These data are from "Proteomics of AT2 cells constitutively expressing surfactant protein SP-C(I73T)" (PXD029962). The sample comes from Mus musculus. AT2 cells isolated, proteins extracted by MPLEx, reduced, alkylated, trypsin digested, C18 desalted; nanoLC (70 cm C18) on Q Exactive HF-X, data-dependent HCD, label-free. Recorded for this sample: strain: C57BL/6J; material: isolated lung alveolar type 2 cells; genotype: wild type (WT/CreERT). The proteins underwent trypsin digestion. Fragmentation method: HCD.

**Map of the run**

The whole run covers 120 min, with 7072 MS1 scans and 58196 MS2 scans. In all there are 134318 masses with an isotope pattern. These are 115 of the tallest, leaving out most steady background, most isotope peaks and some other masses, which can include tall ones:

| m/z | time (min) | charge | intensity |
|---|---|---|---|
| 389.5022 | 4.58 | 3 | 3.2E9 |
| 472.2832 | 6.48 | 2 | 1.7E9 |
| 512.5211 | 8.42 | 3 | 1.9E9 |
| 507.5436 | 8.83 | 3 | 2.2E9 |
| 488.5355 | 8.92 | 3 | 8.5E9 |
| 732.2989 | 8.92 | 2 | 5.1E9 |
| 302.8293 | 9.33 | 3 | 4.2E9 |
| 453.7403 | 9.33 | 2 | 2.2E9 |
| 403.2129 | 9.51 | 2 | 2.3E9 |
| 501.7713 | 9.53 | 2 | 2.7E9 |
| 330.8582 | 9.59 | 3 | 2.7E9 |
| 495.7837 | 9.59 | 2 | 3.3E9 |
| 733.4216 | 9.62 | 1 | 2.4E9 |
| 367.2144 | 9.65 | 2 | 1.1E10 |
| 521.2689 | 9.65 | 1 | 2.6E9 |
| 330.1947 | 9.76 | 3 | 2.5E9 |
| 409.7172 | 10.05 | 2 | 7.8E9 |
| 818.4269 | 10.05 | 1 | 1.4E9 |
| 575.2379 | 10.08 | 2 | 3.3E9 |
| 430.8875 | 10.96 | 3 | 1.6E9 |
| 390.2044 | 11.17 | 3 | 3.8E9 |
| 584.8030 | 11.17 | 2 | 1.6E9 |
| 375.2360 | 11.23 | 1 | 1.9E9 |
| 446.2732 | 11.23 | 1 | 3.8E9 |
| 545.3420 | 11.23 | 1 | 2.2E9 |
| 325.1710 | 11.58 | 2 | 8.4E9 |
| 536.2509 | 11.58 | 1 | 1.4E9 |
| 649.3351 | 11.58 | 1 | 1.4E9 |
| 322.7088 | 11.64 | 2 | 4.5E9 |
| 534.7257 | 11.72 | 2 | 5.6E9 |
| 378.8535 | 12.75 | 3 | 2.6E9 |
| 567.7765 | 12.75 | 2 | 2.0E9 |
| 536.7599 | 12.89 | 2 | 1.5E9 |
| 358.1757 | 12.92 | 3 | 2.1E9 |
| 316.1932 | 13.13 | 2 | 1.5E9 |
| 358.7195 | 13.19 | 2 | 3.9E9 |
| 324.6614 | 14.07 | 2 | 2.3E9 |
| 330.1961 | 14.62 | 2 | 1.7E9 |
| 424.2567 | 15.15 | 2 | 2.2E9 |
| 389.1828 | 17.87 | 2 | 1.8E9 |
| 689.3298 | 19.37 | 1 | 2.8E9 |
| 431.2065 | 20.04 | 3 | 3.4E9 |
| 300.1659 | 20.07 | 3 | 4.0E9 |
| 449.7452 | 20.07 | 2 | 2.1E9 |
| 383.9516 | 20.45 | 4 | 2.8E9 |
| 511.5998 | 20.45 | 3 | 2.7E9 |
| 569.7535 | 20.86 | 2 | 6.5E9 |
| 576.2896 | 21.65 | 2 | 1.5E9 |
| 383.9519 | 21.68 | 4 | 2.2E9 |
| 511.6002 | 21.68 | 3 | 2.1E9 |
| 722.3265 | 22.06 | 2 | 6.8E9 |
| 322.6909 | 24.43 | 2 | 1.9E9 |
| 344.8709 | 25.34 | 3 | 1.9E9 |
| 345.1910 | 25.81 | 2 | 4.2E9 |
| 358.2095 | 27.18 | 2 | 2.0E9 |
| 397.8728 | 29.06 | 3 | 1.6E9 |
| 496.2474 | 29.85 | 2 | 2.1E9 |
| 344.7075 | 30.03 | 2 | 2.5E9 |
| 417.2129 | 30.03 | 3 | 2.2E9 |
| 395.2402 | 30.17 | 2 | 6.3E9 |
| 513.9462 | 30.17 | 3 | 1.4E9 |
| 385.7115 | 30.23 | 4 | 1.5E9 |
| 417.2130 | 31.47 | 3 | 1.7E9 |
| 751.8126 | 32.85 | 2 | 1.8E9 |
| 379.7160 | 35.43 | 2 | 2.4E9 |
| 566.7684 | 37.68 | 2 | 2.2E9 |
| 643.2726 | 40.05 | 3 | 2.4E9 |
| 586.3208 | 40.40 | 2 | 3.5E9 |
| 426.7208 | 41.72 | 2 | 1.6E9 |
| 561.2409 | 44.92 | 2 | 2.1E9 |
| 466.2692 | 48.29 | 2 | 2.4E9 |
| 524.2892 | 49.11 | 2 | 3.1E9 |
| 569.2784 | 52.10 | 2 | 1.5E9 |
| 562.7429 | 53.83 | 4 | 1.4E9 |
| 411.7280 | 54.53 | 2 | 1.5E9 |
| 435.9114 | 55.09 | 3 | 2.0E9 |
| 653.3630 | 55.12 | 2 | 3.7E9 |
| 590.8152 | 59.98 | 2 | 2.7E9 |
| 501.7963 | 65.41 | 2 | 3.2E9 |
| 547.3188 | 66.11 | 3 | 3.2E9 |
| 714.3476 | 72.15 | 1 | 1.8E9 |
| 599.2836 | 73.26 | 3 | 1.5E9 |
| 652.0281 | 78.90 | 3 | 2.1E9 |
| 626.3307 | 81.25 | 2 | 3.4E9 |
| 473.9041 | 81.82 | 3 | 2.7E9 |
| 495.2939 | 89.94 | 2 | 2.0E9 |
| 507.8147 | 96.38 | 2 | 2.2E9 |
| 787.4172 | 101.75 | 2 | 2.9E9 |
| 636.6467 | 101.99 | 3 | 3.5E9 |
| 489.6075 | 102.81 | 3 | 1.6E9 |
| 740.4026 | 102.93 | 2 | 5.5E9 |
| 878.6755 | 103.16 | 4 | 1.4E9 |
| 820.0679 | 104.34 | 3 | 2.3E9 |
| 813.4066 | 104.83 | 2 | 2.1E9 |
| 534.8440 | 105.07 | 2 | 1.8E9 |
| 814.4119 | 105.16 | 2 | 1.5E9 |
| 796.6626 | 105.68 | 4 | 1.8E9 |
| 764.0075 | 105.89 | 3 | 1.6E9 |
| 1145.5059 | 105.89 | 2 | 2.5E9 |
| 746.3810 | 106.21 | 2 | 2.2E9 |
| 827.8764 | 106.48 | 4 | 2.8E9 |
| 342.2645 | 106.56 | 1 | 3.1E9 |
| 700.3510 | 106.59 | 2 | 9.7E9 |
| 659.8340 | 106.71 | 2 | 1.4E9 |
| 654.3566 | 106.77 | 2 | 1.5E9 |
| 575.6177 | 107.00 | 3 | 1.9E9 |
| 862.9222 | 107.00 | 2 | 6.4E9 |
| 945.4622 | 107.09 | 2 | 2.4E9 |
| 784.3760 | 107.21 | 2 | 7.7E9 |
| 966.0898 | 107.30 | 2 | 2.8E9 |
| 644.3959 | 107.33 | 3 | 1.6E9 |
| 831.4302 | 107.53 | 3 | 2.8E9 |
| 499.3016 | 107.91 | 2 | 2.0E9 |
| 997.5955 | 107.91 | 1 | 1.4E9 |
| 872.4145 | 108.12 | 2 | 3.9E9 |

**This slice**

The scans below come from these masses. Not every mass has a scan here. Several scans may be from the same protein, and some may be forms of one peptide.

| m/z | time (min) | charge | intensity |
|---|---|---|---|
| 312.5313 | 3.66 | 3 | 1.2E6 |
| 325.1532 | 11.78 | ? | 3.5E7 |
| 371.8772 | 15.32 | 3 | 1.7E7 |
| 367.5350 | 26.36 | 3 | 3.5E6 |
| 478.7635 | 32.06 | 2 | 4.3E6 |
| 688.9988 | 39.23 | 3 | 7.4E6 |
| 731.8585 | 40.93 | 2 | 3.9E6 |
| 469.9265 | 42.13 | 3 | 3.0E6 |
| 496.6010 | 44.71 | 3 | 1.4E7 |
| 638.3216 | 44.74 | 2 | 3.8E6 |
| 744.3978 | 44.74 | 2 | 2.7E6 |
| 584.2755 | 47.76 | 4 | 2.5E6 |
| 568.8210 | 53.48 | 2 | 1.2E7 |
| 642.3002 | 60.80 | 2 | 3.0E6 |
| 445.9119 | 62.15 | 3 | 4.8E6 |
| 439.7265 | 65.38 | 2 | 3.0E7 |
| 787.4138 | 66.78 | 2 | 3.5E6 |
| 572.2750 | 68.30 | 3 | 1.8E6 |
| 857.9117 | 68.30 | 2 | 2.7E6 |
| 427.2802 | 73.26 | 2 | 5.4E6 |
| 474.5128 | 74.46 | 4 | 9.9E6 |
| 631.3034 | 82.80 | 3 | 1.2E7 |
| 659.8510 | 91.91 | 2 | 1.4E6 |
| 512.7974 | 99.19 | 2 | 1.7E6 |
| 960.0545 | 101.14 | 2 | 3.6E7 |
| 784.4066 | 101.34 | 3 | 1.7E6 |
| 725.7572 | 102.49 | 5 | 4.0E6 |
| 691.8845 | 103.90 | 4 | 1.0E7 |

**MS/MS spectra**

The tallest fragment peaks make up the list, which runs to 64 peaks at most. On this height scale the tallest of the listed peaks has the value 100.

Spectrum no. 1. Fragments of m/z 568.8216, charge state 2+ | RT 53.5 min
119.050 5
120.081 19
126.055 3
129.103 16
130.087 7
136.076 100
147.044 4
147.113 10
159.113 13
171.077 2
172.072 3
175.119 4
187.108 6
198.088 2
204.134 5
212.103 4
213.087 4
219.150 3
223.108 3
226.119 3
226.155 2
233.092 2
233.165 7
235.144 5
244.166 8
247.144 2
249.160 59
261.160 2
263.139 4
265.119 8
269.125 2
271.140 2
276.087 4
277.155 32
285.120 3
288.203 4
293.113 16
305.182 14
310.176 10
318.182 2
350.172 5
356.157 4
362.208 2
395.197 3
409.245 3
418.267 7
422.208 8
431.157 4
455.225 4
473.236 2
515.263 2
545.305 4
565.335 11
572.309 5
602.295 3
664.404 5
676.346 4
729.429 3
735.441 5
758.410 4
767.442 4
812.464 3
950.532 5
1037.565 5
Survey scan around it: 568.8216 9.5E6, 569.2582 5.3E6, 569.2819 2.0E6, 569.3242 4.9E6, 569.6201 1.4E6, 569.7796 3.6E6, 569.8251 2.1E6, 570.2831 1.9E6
Interpreted peaks: imm F 120.081 | y1-H2O 129.103 | y1-NH3 130.087 | y1 147.113 | a2 159.113 | b2 187.108 | y2 204.134 | b3-H2O 226.119 | y3 305.182 | int AVF 318.182 | int FIT 362.208 | y4 418.267 | b6-H2O 455.225 | b6 473.236 | y5 565.335 | b7 572.309 | y6 664.404 | y7 735.441 | y10 950.532 | y11 1037.565
Assignment: VSGGTAVFITGK [confident]

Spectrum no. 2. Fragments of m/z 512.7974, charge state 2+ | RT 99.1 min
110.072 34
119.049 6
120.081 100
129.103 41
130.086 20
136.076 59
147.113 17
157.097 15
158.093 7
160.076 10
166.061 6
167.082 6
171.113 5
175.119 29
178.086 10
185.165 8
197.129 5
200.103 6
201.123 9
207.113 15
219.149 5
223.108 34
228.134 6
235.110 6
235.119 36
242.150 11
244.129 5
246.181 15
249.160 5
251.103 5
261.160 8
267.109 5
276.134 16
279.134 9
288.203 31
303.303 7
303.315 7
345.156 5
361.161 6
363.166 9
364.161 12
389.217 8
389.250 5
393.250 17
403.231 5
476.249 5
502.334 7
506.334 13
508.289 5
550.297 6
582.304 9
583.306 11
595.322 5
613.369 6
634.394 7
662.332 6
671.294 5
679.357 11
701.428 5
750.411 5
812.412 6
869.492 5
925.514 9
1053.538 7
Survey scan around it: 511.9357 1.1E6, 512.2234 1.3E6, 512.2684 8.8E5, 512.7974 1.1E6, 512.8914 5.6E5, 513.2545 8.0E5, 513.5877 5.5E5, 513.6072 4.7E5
Interpreted peaks: imm F 120.081 | a2 129.103 | y1-NH3 130.086 | y1 147.113 | b2 157.097 | b3 244.129 | y2 246.181 | int SFQ-H2O 345.156 | int SFQ 363.166 | int FQL 389.217 | y3 393.250 | int SFQL 476.249 | y4 506.334 | y5 634.394 | y8 925.514
Assignment: VGSFQLFVK [confident]

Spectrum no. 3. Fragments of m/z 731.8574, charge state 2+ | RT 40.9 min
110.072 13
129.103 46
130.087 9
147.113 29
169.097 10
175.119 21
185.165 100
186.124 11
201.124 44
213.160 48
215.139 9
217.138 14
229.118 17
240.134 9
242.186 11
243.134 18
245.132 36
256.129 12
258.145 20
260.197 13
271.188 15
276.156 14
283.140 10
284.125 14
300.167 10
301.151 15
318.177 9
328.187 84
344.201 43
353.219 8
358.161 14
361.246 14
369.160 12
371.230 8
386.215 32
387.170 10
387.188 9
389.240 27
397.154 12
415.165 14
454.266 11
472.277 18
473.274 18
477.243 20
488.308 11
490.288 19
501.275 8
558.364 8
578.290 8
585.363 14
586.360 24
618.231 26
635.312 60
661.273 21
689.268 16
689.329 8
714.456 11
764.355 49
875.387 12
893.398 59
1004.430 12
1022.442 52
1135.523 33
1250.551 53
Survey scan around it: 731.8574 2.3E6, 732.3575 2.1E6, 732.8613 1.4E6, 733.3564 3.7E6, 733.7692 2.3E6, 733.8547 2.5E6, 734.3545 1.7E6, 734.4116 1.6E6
Interpreted peaks: y1 175.119 | a2 185.165 | int DL-CO 201.124 | b2 213.160 | int LE-CO 215.139 | int DL 229.118 | int LE 243.134 | b3 328.187 | int DLE 358.161 | y4 477.243 | y5 578.290 | y6 635.312 | y7 764.355 | y8-H2O 875.387 | y8 893.398 | y9-H2O 1004.430 | y9 1022.442 | y10 1135.523 | y11 1250.551
Assignment: LVDLEEEGTSQSR [confident]

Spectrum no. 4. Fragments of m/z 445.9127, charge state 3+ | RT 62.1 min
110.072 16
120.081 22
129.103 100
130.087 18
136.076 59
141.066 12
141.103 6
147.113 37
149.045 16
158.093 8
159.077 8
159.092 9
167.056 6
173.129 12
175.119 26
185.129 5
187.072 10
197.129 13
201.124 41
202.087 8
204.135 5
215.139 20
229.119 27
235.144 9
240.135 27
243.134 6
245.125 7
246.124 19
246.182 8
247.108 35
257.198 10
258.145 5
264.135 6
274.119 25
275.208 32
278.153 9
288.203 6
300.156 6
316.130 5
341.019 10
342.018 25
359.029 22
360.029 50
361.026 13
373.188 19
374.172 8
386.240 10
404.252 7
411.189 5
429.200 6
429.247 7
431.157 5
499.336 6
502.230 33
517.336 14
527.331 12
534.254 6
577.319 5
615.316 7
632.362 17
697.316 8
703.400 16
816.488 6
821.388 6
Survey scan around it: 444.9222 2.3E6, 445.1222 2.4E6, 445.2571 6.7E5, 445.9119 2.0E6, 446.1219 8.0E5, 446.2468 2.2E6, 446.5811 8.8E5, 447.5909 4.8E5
Interpreted peaks: y1-H2O 129.103 | y1-NH3 130.087 | imm Y 136.076 | y1 147.113 | y2-H2O 257.198 | a2 264.135 | b2-H2O 274.119 | y2 275.208 | int LAD 300.156 | b3-H2O 373.188 | b3-NH3 374.172 | y3-H2O 386.240 | y3 404.252 | int ELAD 429.200 | b4-H2O 502.230 | y4 517.336 | b5-H2O 615.316 | y5 632.362 | y6 703.400 | y7 816.488
Assignment: QYVELADLEKK [confident]

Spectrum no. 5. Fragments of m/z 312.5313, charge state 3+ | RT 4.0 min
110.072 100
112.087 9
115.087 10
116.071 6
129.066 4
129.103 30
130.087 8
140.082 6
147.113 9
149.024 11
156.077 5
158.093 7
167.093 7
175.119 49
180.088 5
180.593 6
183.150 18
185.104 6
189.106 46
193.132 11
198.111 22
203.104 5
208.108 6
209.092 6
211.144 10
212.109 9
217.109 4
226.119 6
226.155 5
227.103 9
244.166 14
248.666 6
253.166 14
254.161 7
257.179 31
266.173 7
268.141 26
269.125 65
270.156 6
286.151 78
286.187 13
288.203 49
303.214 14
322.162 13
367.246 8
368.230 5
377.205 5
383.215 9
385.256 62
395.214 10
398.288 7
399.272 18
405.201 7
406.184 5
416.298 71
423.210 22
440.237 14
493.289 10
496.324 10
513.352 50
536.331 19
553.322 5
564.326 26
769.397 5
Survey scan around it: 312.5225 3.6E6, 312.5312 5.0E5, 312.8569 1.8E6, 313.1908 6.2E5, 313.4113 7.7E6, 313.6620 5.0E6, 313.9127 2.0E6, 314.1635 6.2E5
Interpreted peaks: imm H 110.072 | imm R-NH3 112.087 | y1-NH3 158.093 | y1 175.119 | y3-NH3 2+ 212.109 | y2-NH3 286.151 | int RPL 367.246 | y3-NH3 423.210 | y3 440.237 | y4 553.322
Assignment: KRPLHQR at M+1 [likely]

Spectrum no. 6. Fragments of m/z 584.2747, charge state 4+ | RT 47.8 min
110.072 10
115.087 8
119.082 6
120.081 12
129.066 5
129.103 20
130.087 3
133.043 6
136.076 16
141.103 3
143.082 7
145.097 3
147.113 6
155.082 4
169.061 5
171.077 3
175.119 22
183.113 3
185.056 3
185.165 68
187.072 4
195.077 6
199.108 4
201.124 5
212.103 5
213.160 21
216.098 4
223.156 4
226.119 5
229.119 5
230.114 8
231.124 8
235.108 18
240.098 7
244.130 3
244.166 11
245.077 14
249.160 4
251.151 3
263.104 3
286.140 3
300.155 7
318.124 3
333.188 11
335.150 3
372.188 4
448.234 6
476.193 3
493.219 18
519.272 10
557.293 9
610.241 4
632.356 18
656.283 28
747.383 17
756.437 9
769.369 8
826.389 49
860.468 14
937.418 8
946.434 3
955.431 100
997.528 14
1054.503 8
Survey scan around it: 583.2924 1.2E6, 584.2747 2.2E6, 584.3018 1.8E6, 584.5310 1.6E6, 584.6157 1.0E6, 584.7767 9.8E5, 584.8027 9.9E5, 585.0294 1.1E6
Interpreted peaks: imm H 110.072 | a2 115.087 | imm C(cam) 133.043 | b2 143.082 | y1 175.119 | b3-H2O 226.119 | b3 244.130 | int DLA 300.155 | y2-NH3 318.124 | y2 335.150 | b4 372.188 | y3 448.234 | y4 519.272 | y5 632.356 | y6 747.383 | y7 860.468 | y16 2+ 946.434 | y8 997.528
Assignment: AATQASSTESC[Carbamidomethyl]DKHLDLALC[Carbamidomethyl]R [probable]

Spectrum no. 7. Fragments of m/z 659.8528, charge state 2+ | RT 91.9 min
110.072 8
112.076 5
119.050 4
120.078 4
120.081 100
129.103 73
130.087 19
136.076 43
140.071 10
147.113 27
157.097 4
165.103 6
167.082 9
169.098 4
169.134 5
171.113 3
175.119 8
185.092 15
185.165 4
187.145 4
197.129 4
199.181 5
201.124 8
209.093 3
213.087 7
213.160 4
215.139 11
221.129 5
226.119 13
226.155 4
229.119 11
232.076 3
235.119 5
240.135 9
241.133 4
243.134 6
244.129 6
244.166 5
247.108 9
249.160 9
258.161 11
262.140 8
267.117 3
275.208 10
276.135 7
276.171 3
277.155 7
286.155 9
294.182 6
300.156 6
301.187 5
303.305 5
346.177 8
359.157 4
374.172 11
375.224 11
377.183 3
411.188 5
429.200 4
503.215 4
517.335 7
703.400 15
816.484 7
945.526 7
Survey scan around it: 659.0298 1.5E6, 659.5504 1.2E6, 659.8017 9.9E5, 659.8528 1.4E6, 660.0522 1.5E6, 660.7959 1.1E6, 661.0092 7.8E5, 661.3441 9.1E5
Relative to scan 4, the neutral mass is about 17.03 Da lighter. Recurring here: that scan's y1, y2, y4, y6 and y7.
Interpreted peaks: y1-H2O 129.103 | y1-NH3 130.087 | imm Y 136.076 | y1 147.113 | a2 247.108 | y2 275.208 | int LAD 300.156 | a3 346.177 | b3 374.172 | int ELAD 429.200 | b4 503.215 | y4 517.335 | y6 703.400 | y7 816.484 | y8 945.526
Assignment: [Gln->pyro-Glu]-QYVELADLEKK [confident]

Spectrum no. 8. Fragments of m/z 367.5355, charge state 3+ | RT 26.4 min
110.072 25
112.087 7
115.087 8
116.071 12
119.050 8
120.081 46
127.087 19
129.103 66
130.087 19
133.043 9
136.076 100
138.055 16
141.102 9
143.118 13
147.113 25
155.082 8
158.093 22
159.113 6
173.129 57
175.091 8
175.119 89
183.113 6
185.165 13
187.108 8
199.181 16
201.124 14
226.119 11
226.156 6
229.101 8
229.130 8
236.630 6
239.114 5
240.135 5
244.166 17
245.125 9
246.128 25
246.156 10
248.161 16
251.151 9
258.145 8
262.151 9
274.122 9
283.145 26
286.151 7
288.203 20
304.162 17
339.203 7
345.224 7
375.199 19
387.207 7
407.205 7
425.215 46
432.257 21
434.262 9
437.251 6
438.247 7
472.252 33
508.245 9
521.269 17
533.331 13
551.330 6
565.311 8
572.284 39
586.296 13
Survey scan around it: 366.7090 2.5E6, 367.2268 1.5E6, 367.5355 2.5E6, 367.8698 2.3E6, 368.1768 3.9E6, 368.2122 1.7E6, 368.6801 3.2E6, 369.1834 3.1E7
Interpreted peaks: imm R-NH3 112.087 | a1 133.043 | y1-NH3 158.093 | y1 175.119 | y4 2+ 236.630 | a2 246.128 | b2 274.122 | y2-H2O 286.151 | y2 304.162 | y3 375.199 | b3 387.207 | y4 472.252 | y5 586.296
Assignment: C[Carbamidomethyl]LIKNPAER [confident]

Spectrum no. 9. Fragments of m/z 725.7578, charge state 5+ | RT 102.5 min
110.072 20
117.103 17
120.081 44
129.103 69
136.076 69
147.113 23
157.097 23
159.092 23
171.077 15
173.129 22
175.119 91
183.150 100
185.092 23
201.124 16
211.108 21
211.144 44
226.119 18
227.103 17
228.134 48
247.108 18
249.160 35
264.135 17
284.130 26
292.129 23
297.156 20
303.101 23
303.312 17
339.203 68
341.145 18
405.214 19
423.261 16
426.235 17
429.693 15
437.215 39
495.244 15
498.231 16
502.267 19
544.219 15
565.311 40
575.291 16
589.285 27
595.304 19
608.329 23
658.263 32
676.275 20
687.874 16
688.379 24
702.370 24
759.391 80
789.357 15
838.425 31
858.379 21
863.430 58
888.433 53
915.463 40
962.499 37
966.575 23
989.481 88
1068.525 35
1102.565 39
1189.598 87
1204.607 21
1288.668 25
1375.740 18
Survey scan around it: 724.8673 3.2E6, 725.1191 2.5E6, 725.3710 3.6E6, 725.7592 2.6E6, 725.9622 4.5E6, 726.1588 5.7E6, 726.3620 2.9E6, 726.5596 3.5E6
Interpreted peaks: imm H 110.072 | imm F 120.081 | imm Y 136.076 | int SP-CO 157.097 | int SL-CO 173.129 | y1 175.119 | int PI-CO 183.150 | int SP 185.092 | int SL 201.124 | b2-NH3 211.108 | int PI 211.144 | b2 228.134 | int QY-CO 264.135 | int QY 292.129 | b3-H2O 297.156 | int PIQ 339.203 | int IQY 405.214 | int SPIQ 426.235 | y3 437.215 | y8 2+ 495.244 | int PIQY 502.267 | y4 565.311 | y10 2+ 595.304 | b6-H2O 658.263 | b6 676.275 | y5 702.370 | y6 759.391 | b7 789.357 | y15 2+ 838.425 | b8-H2O 858.379 | y7 888.433 | y8 989.481 | b10-H2O 1068.525 | y9 1102.565 | y10 1189.598 | y11 1288.668
Assignment: VQSNC[Carbamidomethyl]SLSPIQYLTDDKTSAQVSLTEGHKFDR [probable]

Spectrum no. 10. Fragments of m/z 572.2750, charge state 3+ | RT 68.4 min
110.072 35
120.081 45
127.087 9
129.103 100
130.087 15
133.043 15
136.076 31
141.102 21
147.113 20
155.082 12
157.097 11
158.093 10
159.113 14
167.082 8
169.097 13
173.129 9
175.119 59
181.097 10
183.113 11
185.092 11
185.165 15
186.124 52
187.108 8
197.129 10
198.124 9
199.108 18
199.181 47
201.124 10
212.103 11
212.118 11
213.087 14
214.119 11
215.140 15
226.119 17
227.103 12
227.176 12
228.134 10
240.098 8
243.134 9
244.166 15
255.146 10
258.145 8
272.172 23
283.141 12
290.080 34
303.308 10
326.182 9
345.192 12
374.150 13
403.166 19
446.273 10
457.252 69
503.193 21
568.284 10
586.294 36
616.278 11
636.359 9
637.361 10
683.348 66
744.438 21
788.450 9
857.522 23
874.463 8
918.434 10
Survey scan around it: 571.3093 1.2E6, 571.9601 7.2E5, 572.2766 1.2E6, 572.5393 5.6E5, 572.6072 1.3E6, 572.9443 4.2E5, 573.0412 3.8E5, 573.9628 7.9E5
Interpreted peaks: imm C(cam) 133.043 | y1-NH3 158.093 | y1 175.119 | a2 186.124 | int GGP 212.103 | b2 214.119 | int GPA 226.119 | int GGPA 283.141 | y3-NH3 326.182 | b3 374.150 | int C[Carbamidomethyl]EI 403.166 | y5 457.252 | b4 503.193 | y6-H2O 568.284 | y6 586.294 | b5 616.278 | y7 683.348
Assignment: NVC[Carbamidomethyl]EILTSDPEGGPAR [confident]

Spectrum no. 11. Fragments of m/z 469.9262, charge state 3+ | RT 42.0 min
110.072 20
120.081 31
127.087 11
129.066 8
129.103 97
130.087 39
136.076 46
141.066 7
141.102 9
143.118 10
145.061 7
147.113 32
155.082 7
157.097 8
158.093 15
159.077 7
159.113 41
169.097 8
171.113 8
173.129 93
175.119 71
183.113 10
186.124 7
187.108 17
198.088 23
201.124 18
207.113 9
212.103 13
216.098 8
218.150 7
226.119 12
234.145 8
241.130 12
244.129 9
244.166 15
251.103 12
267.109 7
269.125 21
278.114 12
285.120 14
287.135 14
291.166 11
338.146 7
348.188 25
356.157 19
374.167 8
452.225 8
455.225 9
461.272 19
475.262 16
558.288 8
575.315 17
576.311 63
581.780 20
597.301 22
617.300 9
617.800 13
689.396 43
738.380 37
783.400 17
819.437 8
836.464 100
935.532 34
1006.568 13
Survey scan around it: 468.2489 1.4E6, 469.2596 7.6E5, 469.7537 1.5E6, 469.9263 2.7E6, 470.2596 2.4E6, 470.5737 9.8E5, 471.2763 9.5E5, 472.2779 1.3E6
Against scan 1, the neutral mass is about 271.13 Da heavier. Shared peaks include that scan's b2. Shifted by that mass: that scan's y2 to 475.262 (y4 here), y3 to 576.311 (y5 here), y4 to 689.396 (y6 here), y5 to 836.464 (y7 here), y6 to 935.532 (y8 here).
Interpreted peaks: imm F 120.081 | y1-NH3 158.093 | a2 159.113 | b2-H2O 169.097 | y1 175.119 | b2 187.108 | int GGT-H2O 198.088 | int GGT 216.098 | b3-H2O 226.119 | b3 244.129 | int GGTA 287.135 | b6-H2O 455.225 | y4 475.262 | y5 576.311 | y6 689.396 | y7-NH3 819.437 | y7 836.464 | y8 935.532 | y9 1006.568
Assignment: VSGGTAVFITGKDR [confident]
Probable second peptide in the scan: SLYNLGGSK (2+), giving y1 147.113 | b2 201.124 | y2 234.145 | y3 291.166 | y4 348.188 | y5 461.272 | y6 575.315 | y7 738.380

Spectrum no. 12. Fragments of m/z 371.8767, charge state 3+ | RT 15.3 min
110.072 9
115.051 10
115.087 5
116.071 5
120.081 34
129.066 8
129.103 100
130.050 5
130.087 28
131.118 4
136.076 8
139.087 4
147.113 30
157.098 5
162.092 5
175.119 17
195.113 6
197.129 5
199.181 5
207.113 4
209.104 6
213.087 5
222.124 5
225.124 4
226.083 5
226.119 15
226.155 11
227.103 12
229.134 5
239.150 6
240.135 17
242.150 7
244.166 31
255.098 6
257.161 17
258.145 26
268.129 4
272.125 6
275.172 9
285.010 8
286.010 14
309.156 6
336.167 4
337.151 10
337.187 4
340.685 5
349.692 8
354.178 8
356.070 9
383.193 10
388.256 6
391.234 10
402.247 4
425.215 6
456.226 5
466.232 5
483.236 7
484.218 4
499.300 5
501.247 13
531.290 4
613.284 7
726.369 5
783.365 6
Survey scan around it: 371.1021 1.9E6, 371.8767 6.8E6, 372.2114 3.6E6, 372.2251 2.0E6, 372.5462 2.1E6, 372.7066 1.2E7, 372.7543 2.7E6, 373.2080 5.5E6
Interpreted peaks: y1-H2O 129.103 | y1-NH3 130.087 | y1 147.113 | a2 157.098 | b3 272.125 | b5 466.232
Assignment: SPSPPTLMRK [possible] or KEGAAGTPRAR [unlikely]
More than one sequence is compatible with the scan.

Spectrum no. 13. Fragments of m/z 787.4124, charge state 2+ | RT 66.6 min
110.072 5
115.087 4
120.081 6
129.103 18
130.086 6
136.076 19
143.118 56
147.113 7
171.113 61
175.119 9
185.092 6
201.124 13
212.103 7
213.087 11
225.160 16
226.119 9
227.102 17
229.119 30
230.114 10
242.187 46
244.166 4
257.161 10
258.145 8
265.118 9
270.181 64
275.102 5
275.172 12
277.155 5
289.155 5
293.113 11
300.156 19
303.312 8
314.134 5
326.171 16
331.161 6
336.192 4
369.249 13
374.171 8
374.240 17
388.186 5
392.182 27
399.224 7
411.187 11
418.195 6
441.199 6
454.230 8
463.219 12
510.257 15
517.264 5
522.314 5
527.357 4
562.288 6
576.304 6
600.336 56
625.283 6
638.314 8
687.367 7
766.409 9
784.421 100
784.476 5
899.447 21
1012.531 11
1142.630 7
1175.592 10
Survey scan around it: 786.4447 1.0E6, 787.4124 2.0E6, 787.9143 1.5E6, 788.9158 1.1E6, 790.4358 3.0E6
Interpreted peaks: y1-H2O 129.103 | y1-NH3 130.086 | imm Y 136.076 | a2 143.118 | y1 147.113 | b2 171.113 | int PS 185.092 | int VE-CO 201.124 | int DP 213.087 | int PE 227.102 | int VE 229.119 | a3 242.187 | y2-H2O 257.161 | y2-NH3 258.145 | int EY-CO 265.118 | b3 270.181 | int EY-H2O 275.102 | y2 275.172 | int YL 277.155 | int EY 293.113 | int AVE 300.156 | int SPE 314.134 | int LDP 326.171 | int VEY-H2O 374.171 | y3 374.240 | int VEY 392.182 | b4 399.224 | int PSPE 411.187 | int PEVQ 454.230 | int AVEY 463.219 | int PSPEV 510.257 | b5 562.288 | y5 600.336 | int PSPEVQ 638.314 | y6 687.367 | y7-H2O 766.409 | y7 784.421 | y8 899.447 | y9 1012.531 | y10 1175.592
Assignment: VAVEYLDPSPEVQK [confident]

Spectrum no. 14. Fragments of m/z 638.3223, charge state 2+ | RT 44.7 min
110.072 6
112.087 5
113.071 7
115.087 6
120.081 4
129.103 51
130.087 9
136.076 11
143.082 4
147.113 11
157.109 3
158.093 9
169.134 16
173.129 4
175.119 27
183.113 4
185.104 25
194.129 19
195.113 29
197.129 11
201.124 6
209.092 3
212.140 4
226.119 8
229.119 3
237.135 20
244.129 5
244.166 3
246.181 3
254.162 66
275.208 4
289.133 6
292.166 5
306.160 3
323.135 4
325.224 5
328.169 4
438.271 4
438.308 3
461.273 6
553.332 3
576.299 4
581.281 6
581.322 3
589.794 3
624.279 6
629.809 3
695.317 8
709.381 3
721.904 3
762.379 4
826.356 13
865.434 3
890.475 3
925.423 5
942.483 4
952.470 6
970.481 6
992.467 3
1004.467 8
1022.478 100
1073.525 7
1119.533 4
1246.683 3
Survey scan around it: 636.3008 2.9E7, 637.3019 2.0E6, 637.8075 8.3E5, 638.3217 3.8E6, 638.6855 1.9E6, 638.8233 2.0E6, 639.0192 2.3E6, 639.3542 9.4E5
Interpreted peaks: imm R-NH3 112.087 | y1-H2O 157.109 | y1-NH3 158.093 | int PV-CO 169.134 | y1 175.119 | int PV 197.129 | b2-NH3 237.135 | b2 254.162 | y2-NH3 289.133 | y2 306.160 | int PVM 328.169 | a5 553.332 | y11-NH3 2+ 581.281 | b5 581.322 | y11 2+ 589.794 | y6 624.279 | precursor-NH3 2+ 629.809 | y7 695.317 | b7 709.381 | y8 826.356 | b9-H2O 865.434 | y9 925.423 | a10 942.483 | b10-H2O 952.470 | b10 970.481 | y10-H2O 1004.467 | y10 1022.478
Assignment: PRPVMAGSSSMR [confident]

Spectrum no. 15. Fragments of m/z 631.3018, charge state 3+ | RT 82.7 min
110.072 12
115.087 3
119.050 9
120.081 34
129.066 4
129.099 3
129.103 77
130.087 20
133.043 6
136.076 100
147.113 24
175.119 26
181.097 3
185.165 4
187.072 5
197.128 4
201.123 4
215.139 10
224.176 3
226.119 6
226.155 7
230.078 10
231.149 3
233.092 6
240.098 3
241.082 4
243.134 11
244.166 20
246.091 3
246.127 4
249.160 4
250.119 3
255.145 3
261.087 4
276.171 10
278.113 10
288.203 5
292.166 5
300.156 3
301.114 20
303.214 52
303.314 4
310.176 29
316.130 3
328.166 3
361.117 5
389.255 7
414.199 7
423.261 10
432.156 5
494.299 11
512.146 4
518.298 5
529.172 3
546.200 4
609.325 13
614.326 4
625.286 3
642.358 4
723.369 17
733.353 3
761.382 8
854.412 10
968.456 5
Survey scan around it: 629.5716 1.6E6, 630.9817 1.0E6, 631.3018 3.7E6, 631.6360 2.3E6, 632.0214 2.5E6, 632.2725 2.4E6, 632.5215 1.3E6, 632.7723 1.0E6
Interpreted peaks: imm F 120.081 | y1-H2O 129.103 | y1-NH3 130.087 | imm Y 136.076 | y1 147.113 | int DA 187.072 | int LE-CO 215.139 | int ND 230.078 | int LE 243.134 | int NM 246.091 | int NY-CO 250.119 | b2 276.171 | int NY 278.113 | y2-H2O 292.166 | int DAL 300.156 | int NDA 301.114 | y2 310.176 | int MND 361.117 | b3 389.255 | int NDAL 414.199 | y3 423.261 | int MNDA 432.156 | y4 494.299 | b4 518.298 | y5 609.325 | y6 723.369 | b6 761.382 | y7 854.412 | y8 968.456
Assignment: FKLEENYNMNDALYK [confident]

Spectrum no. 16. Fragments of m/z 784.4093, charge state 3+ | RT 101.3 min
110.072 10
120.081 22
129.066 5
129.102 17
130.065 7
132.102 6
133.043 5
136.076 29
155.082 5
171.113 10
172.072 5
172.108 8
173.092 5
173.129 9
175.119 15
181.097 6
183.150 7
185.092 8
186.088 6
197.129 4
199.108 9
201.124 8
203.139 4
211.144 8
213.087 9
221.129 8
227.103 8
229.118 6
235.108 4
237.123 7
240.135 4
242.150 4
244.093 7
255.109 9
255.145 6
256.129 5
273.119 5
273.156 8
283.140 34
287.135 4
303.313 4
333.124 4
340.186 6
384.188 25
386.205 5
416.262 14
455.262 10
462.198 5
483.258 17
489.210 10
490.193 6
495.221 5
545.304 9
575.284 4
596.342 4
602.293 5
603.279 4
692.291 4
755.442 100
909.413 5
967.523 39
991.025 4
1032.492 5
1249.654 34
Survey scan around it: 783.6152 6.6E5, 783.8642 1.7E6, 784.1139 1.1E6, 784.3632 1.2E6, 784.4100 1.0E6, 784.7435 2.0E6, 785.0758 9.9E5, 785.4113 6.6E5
Interpreted peaks: imm Y 136.076 | int PG 155.082 | int PT-CO 171.113 | b2 172.072 | y1 175.119 | int PT-H2O 181.097 | int LP-CO 183.150 | int PD-CO 185.092 | int GQ 186.088 | int VP 197.129 | int PT 199.108 | int LP 211.144 | int PD 213.087 | int YA 235.108 | int LQ 242.150 | b3-H2O 255.109 | int PTG 256.129 | b3 273.119 | y4 2+ 273.156 | int PGQ 283.140 | int TGQ 287.135 | int PLE 340.186 | int PTGQ 384.188 | int TGQV 386.205 | y3 416.262 | int PTGQV 483.258 | b5-H2O 489.210 | b5-NH3 490.193 | int PGQPD 495.221 | y4 545.304 | b6-H2O 602.293 | b6-NH3 603.279 | y6 755.442 | y8 967.523 | y11 1249.654
Assignment: GNTYALPTGQVPGQPDPLELQR [probable]

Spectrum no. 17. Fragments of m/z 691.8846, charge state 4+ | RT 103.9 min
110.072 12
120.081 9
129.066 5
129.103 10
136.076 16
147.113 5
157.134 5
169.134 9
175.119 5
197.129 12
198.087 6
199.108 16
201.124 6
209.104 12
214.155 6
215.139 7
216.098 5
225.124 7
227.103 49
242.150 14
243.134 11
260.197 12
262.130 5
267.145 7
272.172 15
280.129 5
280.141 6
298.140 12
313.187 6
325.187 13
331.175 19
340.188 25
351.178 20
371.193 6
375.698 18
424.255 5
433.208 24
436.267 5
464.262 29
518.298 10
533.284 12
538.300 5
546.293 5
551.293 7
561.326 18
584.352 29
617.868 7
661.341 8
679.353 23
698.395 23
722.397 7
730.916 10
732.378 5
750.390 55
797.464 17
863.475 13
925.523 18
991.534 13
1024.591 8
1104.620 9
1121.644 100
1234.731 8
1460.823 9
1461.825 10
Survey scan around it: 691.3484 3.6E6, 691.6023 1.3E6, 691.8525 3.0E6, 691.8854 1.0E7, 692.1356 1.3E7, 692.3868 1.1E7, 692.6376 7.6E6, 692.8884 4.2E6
Interpreted peaks: imm H 110.072 | int PV-CO 169.134 | y1 175.119 | int PV 197.129 | int SQ-H2O 198.087 | int PE-CO 199.108 | int LS 201.124 | b2 209.104 | int LQ-CO 214.155 | int LE-CO 215.139 | int SQ 216.098 | int LE-H2O 225.124 | int PE 227.103 | int LQ 242.150 | int LE 243.134 | b3-H2O 262.130 | b6-H2O 2+ 267.145 | y2 272.172 | int EAP-H2O 280.129 | b3 280.141 | int EAP 298.140 | int QAL 313.187 | int PVQ 325.187 | b7-H2O 2+ 331.175 | int PEL 340.188 | b4 351.178 | int QLE 371.193 | b8 2+ 375.698 | int PVQV 424.255 | a5 436.267 | b5 464.262 | b6-H2O 533.284 | int PVQVN 538.300 | b6 551.293 | y10 2+ 561.326 | y5 584.352 | y11 2+ 617.868 | b7-H2O 661.341 | b7 679.353 | y6 698.395 | y13-NH3 2+ 722.397 | y13 2+ 730.916 | b8-H2O 732.378 | b8 750.390 | y7 797.464 | b9 863.475 | y8 925.523 | b10 991.534 | y9 1024.591 | b11 1104.620 | y10 1121.644 | y11 1234.731 | y13 1460.823 | y13 isotope 1461.825
Assignment: HAAALSQALQLEAPELPVQVNPSKPR [confident]

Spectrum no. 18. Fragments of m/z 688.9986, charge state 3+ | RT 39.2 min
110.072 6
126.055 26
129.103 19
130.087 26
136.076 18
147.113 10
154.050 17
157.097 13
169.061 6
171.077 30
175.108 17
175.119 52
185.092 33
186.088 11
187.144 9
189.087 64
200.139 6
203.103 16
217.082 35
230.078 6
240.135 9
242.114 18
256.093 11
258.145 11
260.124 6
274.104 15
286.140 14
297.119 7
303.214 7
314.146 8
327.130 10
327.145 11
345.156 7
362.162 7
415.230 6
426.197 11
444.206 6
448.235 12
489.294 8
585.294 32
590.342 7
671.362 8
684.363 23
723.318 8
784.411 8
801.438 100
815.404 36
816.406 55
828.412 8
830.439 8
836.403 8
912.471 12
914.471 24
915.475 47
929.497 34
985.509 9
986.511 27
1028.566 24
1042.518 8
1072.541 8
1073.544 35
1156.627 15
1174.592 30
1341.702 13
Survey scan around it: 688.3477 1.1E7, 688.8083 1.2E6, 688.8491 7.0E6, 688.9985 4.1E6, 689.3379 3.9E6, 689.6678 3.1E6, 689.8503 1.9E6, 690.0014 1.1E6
Interpreted peaks: imm Y 136.076 | y1 175.119 | a2 189.087 | b2 217.082 | b3-H2O 256.093 | b3 274.104 | y2 303.214 | int GQQ 314.146 | y3 489.294 | y4 590.342 | y11 2+ 671.362 | y6-NH3 784.411 | y6 801.438 | y7-NH3 912.471 | y7 929.497 | y8 1028.566 | y9 1156.627 | y11 1341.702
Assignment: SEGDTAYGQQVQPNTWKR [confident]

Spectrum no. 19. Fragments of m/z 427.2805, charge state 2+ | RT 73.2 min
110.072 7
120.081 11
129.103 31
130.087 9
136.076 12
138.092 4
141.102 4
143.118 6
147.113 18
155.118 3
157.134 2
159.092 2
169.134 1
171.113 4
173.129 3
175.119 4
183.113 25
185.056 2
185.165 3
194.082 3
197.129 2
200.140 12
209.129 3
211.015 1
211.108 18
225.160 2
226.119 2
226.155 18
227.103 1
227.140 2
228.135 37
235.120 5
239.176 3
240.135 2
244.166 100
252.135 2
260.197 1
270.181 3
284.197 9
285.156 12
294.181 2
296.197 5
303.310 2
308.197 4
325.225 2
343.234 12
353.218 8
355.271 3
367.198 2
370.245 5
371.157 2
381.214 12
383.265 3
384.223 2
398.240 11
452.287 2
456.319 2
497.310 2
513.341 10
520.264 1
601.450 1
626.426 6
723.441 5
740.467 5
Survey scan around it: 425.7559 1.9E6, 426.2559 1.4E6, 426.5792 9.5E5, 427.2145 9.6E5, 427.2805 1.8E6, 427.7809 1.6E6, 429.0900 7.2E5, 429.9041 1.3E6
Interpreted peaks: y1-H2O 129.103 | y1-NH3 130.087 | int LG-CO 143.118 | y1 147.113 | int VP-CO 169.134 | int LG 171.113 | int VP 197.129 | a2 200.140 | b2-NH3 211.108 | y2-H2O 226.155 | y2-NH3 227.140 | b2 228.135 | y2 244.166 | int GIV 270.181 | int LGI 284.197 | int NLG 285.156 | y3-H2O 325.225 | y3 343.234 | a4 370.245 | b4-NH3 381.214 | int LGIV 383.265 | b4 398.240 | y4 456.319 | y5 513.341 | y6 626.426 | y7-NH3 723.441 | y7 740.467
Assignment: LNLGIVPK [confident]

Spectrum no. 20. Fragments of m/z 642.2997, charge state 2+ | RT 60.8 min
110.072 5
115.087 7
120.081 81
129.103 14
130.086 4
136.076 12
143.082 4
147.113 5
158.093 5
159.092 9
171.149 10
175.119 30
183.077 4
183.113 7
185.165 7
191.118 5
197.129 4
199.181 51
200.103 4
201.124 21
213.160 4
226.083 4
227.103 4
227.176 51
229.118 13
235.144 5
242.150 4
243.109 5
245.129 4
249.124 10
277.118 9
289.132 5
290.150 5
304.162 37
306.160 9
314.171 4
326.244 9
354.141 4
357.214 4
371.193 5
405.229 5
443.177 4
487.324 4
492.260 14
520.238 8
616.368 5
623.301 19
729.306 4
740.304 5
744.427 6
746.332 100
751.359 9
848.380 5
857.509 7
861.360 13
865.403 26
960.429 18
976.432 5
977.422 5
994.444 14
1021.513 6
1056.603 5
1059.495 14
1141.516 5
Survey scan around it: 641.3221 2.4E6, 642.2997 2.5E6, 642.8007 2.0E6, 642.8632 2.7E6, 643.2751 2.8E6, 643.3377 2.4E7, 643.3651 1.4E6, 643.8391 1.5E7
Interpreted peaks: a2 115.087 | imm F 120.081 | b2 143.082 | y1-NH3 158.093 | y1 175.119 | y2-NH3 289.132 | b3 290.150 | y2 306.160 | y3 405.229 | y4 492.260 | y5 623.301 | y6 751.359 | y7-NH3 848.380 | b8-H2O 861.360 | y7 865.403 | b9-H2O 960.429 | y8-H2O 976.432 | y8-NH3 977.422 | y8 994.444 | y9 1141.516
Assignment: AAFENQMSVMR [confident]
Probable second peptide in the scan: VEAQLQELQVK (2+), giving y1 147.113 | b2 229.118 | y4 487.324 | y5 616.368 | y6 744.427 | y7 857.509 | y9 1056.603

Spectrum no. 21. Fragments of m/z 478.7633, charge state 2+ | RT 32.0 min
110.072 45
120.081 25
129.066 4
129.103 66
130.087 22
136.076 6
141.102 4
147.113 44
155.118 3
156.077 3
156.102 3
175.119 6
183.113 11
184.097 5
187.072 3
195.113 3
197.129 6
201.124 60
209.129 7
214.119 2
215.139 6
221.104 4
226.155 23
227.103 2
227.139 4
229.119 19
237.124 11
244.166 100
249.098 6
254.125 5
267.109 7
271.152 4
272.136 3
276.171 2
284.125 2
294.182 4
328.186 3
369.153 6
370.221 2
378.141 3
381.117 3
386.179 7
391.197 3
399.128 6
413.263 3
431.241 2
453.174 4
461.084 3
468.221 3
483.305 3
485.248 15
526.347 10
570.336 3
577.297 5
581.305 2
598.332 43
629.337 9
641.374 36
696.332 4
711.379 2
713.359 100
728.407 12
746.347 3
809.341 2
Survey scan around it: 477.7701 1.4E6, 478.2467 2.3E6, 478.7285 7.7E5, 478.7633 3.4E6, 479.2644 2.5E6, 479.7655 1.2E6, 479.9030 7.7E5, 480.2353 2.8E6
Interpreted peaks: y1-H2O 129.103 | y1-NH3 130.087 | y1 147.113 | a2 201.124 | int VN 214.119 | y2-H2O 226.155 | y2-NH3 227.139 | b2 229.119 | y2 244.166 | int NR 271.152 | int RD 272.136 | b3 328.186 | int VNR 370.221 | int NRD 386.179 | int LVNR 483.305 | int VNRD 485.248 | a5 570.336 | b5-NH3 581.305 | b5 598.332 | y5 629.337 | b6-NH3 696.332 | y6-NH3 711.379 | b6 713.359 | y6 728.407
Assignment: DLVNRDPK [probable]

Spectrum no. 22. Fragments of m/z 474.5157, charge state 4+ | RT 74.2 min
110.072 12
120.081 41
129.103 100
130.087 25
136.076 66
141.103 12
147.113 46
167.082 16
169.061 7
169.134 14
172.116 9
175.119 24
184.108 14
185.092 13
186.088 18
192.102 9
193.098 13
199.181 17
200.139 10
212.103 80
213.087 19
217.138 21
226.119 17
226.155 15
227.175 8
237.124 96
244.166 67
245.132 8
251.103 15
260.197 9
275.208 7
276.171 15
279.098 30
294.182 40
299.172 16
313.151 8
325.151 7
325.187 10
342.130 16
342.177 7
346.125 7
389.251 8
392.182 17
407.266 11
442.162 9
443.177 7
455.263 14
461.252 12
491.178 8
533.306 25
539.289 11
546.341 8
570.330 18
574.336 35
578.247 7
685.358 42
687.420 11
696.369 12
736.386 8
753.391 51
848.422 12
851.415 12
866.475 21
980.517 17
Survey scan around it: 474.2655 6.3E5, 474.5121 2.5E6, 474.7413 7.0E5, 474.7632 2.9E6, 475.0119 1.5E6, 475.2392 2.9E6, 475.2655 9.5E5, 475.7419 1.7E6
Interpreted peaks: imm F 120.081 | y1-H2O 129.103 | y1-NH3 130.087 | imm Y 136.076 | y1 147.113 | y2 275.208 | b2 276.171 | int GQI 299.172 | int PNI 325.187 | y3 389.251 | b4 461.252 | y5 533.306 | y10 2+ 539.289 | a5 546.341 | b5 574.336 | b6 687.420 | y6 696.369 | y7 753.391 | y8 866.475 | y9 980.517
Assignment: FKGQILMPNIGYGSNKK [probable]

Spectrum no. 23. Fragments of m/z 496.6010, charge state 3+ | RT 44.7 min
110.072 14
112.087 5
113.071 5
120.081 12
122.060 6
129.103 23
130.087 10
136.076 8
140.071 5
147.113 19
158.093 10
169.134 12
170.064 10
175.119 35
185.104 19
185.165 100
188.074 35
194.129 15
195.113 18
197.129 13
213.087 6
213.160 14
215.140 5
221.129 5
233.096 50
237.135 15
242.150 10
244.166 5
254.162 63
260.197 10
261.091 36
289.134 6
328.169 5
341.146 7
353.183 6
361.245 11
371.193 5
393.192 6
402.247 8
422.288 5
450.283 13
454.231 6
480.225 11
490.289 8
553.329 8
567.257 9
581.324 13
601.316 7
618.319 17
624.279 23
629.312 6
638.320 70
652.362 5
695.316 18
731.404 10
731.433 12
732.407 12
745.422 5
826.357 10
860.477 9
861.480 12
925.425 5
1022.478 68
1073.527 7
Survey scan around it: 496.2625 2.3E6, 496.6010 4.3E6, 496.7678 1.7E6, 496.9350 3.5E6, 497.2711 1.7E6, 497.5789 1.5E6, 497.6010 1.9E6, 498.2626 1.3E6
Compared with scan 14, the neutral mass is about 212.15 Da heavier. The two peak together, so the shorter may have broken off the longer in the ion source. Shared peaks include scan 14's y1, y6, y7, y8, y9 and y10.
Interpreted peaks: imm R-NH3 112.087 | y1-NH3 158.093 | y1 175.119 | a2 185.165 | b2 213.160 | y2-NH3 289.134 | int PVM 328.169 | y3 393.192 | int PRPV 450.283 | y4 480.225 | y5 567.257 | int PRPVM 581.324 | y6 624.279 | y12-H2O 2+ 629.312 | y12 2+ 638.320 | int PRPVMA 652.362 | y7 695.316 | y8 826.357 | y9 925.425 | y10 1022.478
Assignment: VIPRPVMAGSSSMR [confident]

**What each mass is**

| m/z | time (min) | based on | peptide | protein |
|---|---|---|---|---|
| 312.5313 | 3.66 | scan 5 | KRPLHQR at M+1 (uncertain) | Rsph3a, if the peptide is right |
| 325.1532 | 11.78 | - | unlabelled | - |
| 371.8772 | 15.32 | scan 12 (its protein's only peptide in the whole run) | SPSPPTLMRK (uncertain) | Slc11a2, if the peptide is right (rests on one peptide) |
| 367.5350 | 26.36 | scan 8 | C[Carbamidomethyl]LIKNPAER | Map2k2 (or a close relative) |
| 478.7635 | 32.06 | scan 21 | DLVNRDPK | Cav1 (or a close relative) |
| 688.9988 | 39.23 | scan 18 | SEGDTAYGQQVQPNTWKR | Lpp |
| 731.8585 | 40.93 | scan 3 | LVDLEEEGTSQSR | Synpo |
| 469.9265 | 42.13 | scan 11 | VSGGTAVFITGKDR | Vwa5a |
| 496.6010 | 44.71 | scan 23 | VIPRPVMAGSSSMR | Vwa5a |
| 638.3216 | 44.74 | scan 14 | PRPVMAGSSSMR | Vwa5a |
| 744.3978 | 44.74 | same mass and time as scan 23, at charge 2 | VIPRPVMAGSSSMR | Vwa5a |
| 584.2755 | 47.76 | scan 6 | AATQASSTESC[Carbamidomethyl]DKHLDLALC[Carbamidomethyl]R | Tmpo |
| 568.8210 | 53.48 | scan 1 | VSGGTAVFITGK | Vwa5a |
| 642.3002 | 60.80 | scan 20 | AAFENQMSVMR | Pi4k2b |
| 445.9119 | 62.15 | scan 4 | QYVELADLEKK | Ropn1l |
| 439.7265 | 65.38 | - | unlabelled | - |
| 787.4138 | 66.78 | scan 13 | VAVEYLDPSPEVQK | Bub3 |
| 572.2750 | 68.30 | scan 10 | NVC[Carbamidomethyl]EILTSDPEGGPAR | Ropn1l |
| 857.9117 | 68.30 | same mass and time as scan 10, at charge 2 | NVC[Carbamidomethyl]EILTSDPEGGPAR | Ropn1l |
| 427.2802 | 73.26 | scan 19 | LNLGIVPK | Pi4k2b |
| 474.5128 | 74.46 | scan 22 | FKGQILMPNIGYGSNKK | Rpl32 |
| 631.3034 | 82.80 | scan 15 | FKLEENYNMNDALYK | Serpinb6 |
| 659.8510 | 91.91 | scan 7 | [Gln->pyro-Glu]-QYVELADLEKK | Ropn1l |
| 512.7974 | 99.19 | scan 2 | VGSFQLFVK | Pi4k2b |
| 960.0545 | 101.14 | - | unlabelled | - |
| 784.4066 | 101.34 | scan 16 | GNTYALPTGQVPGQPDPLELQR | Rsph3a (or a close relative) |
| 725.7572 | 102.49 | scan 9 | VQSNC[Carbamidomethyl]SLSPIQYLTDDKTSAQVSLTEGHKFDR | Vwa5a |
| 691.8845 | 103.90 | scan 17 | HAAALSQALQLEAPELPVQVNPSKPR | Selenoh |

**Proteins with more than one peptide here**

- Scans 1, 9, 11, 14 and 23: 5 peptides of von Willebrand factor A domain-containing protein 5A (Vwa5a, Q99KC8). These scans cover residues 195-226, 436-449 and 607-620 of its 793 residues.
- Scans 2, 19 and 20: 3 peptides of Phosphatidylinositol 4-kinase type 2-beta (Pi4k2b, Q8CBQ5). These scans cover residues 187-194, 241-249 and 400-410 of its 469 residues.
- Scans 4, 7 and 10: 2 peptides of Ropporin-1-like protein (Ropn1l, Q9EQ00). These scans cover residues 90-100 and 147-162 of its 218 residues.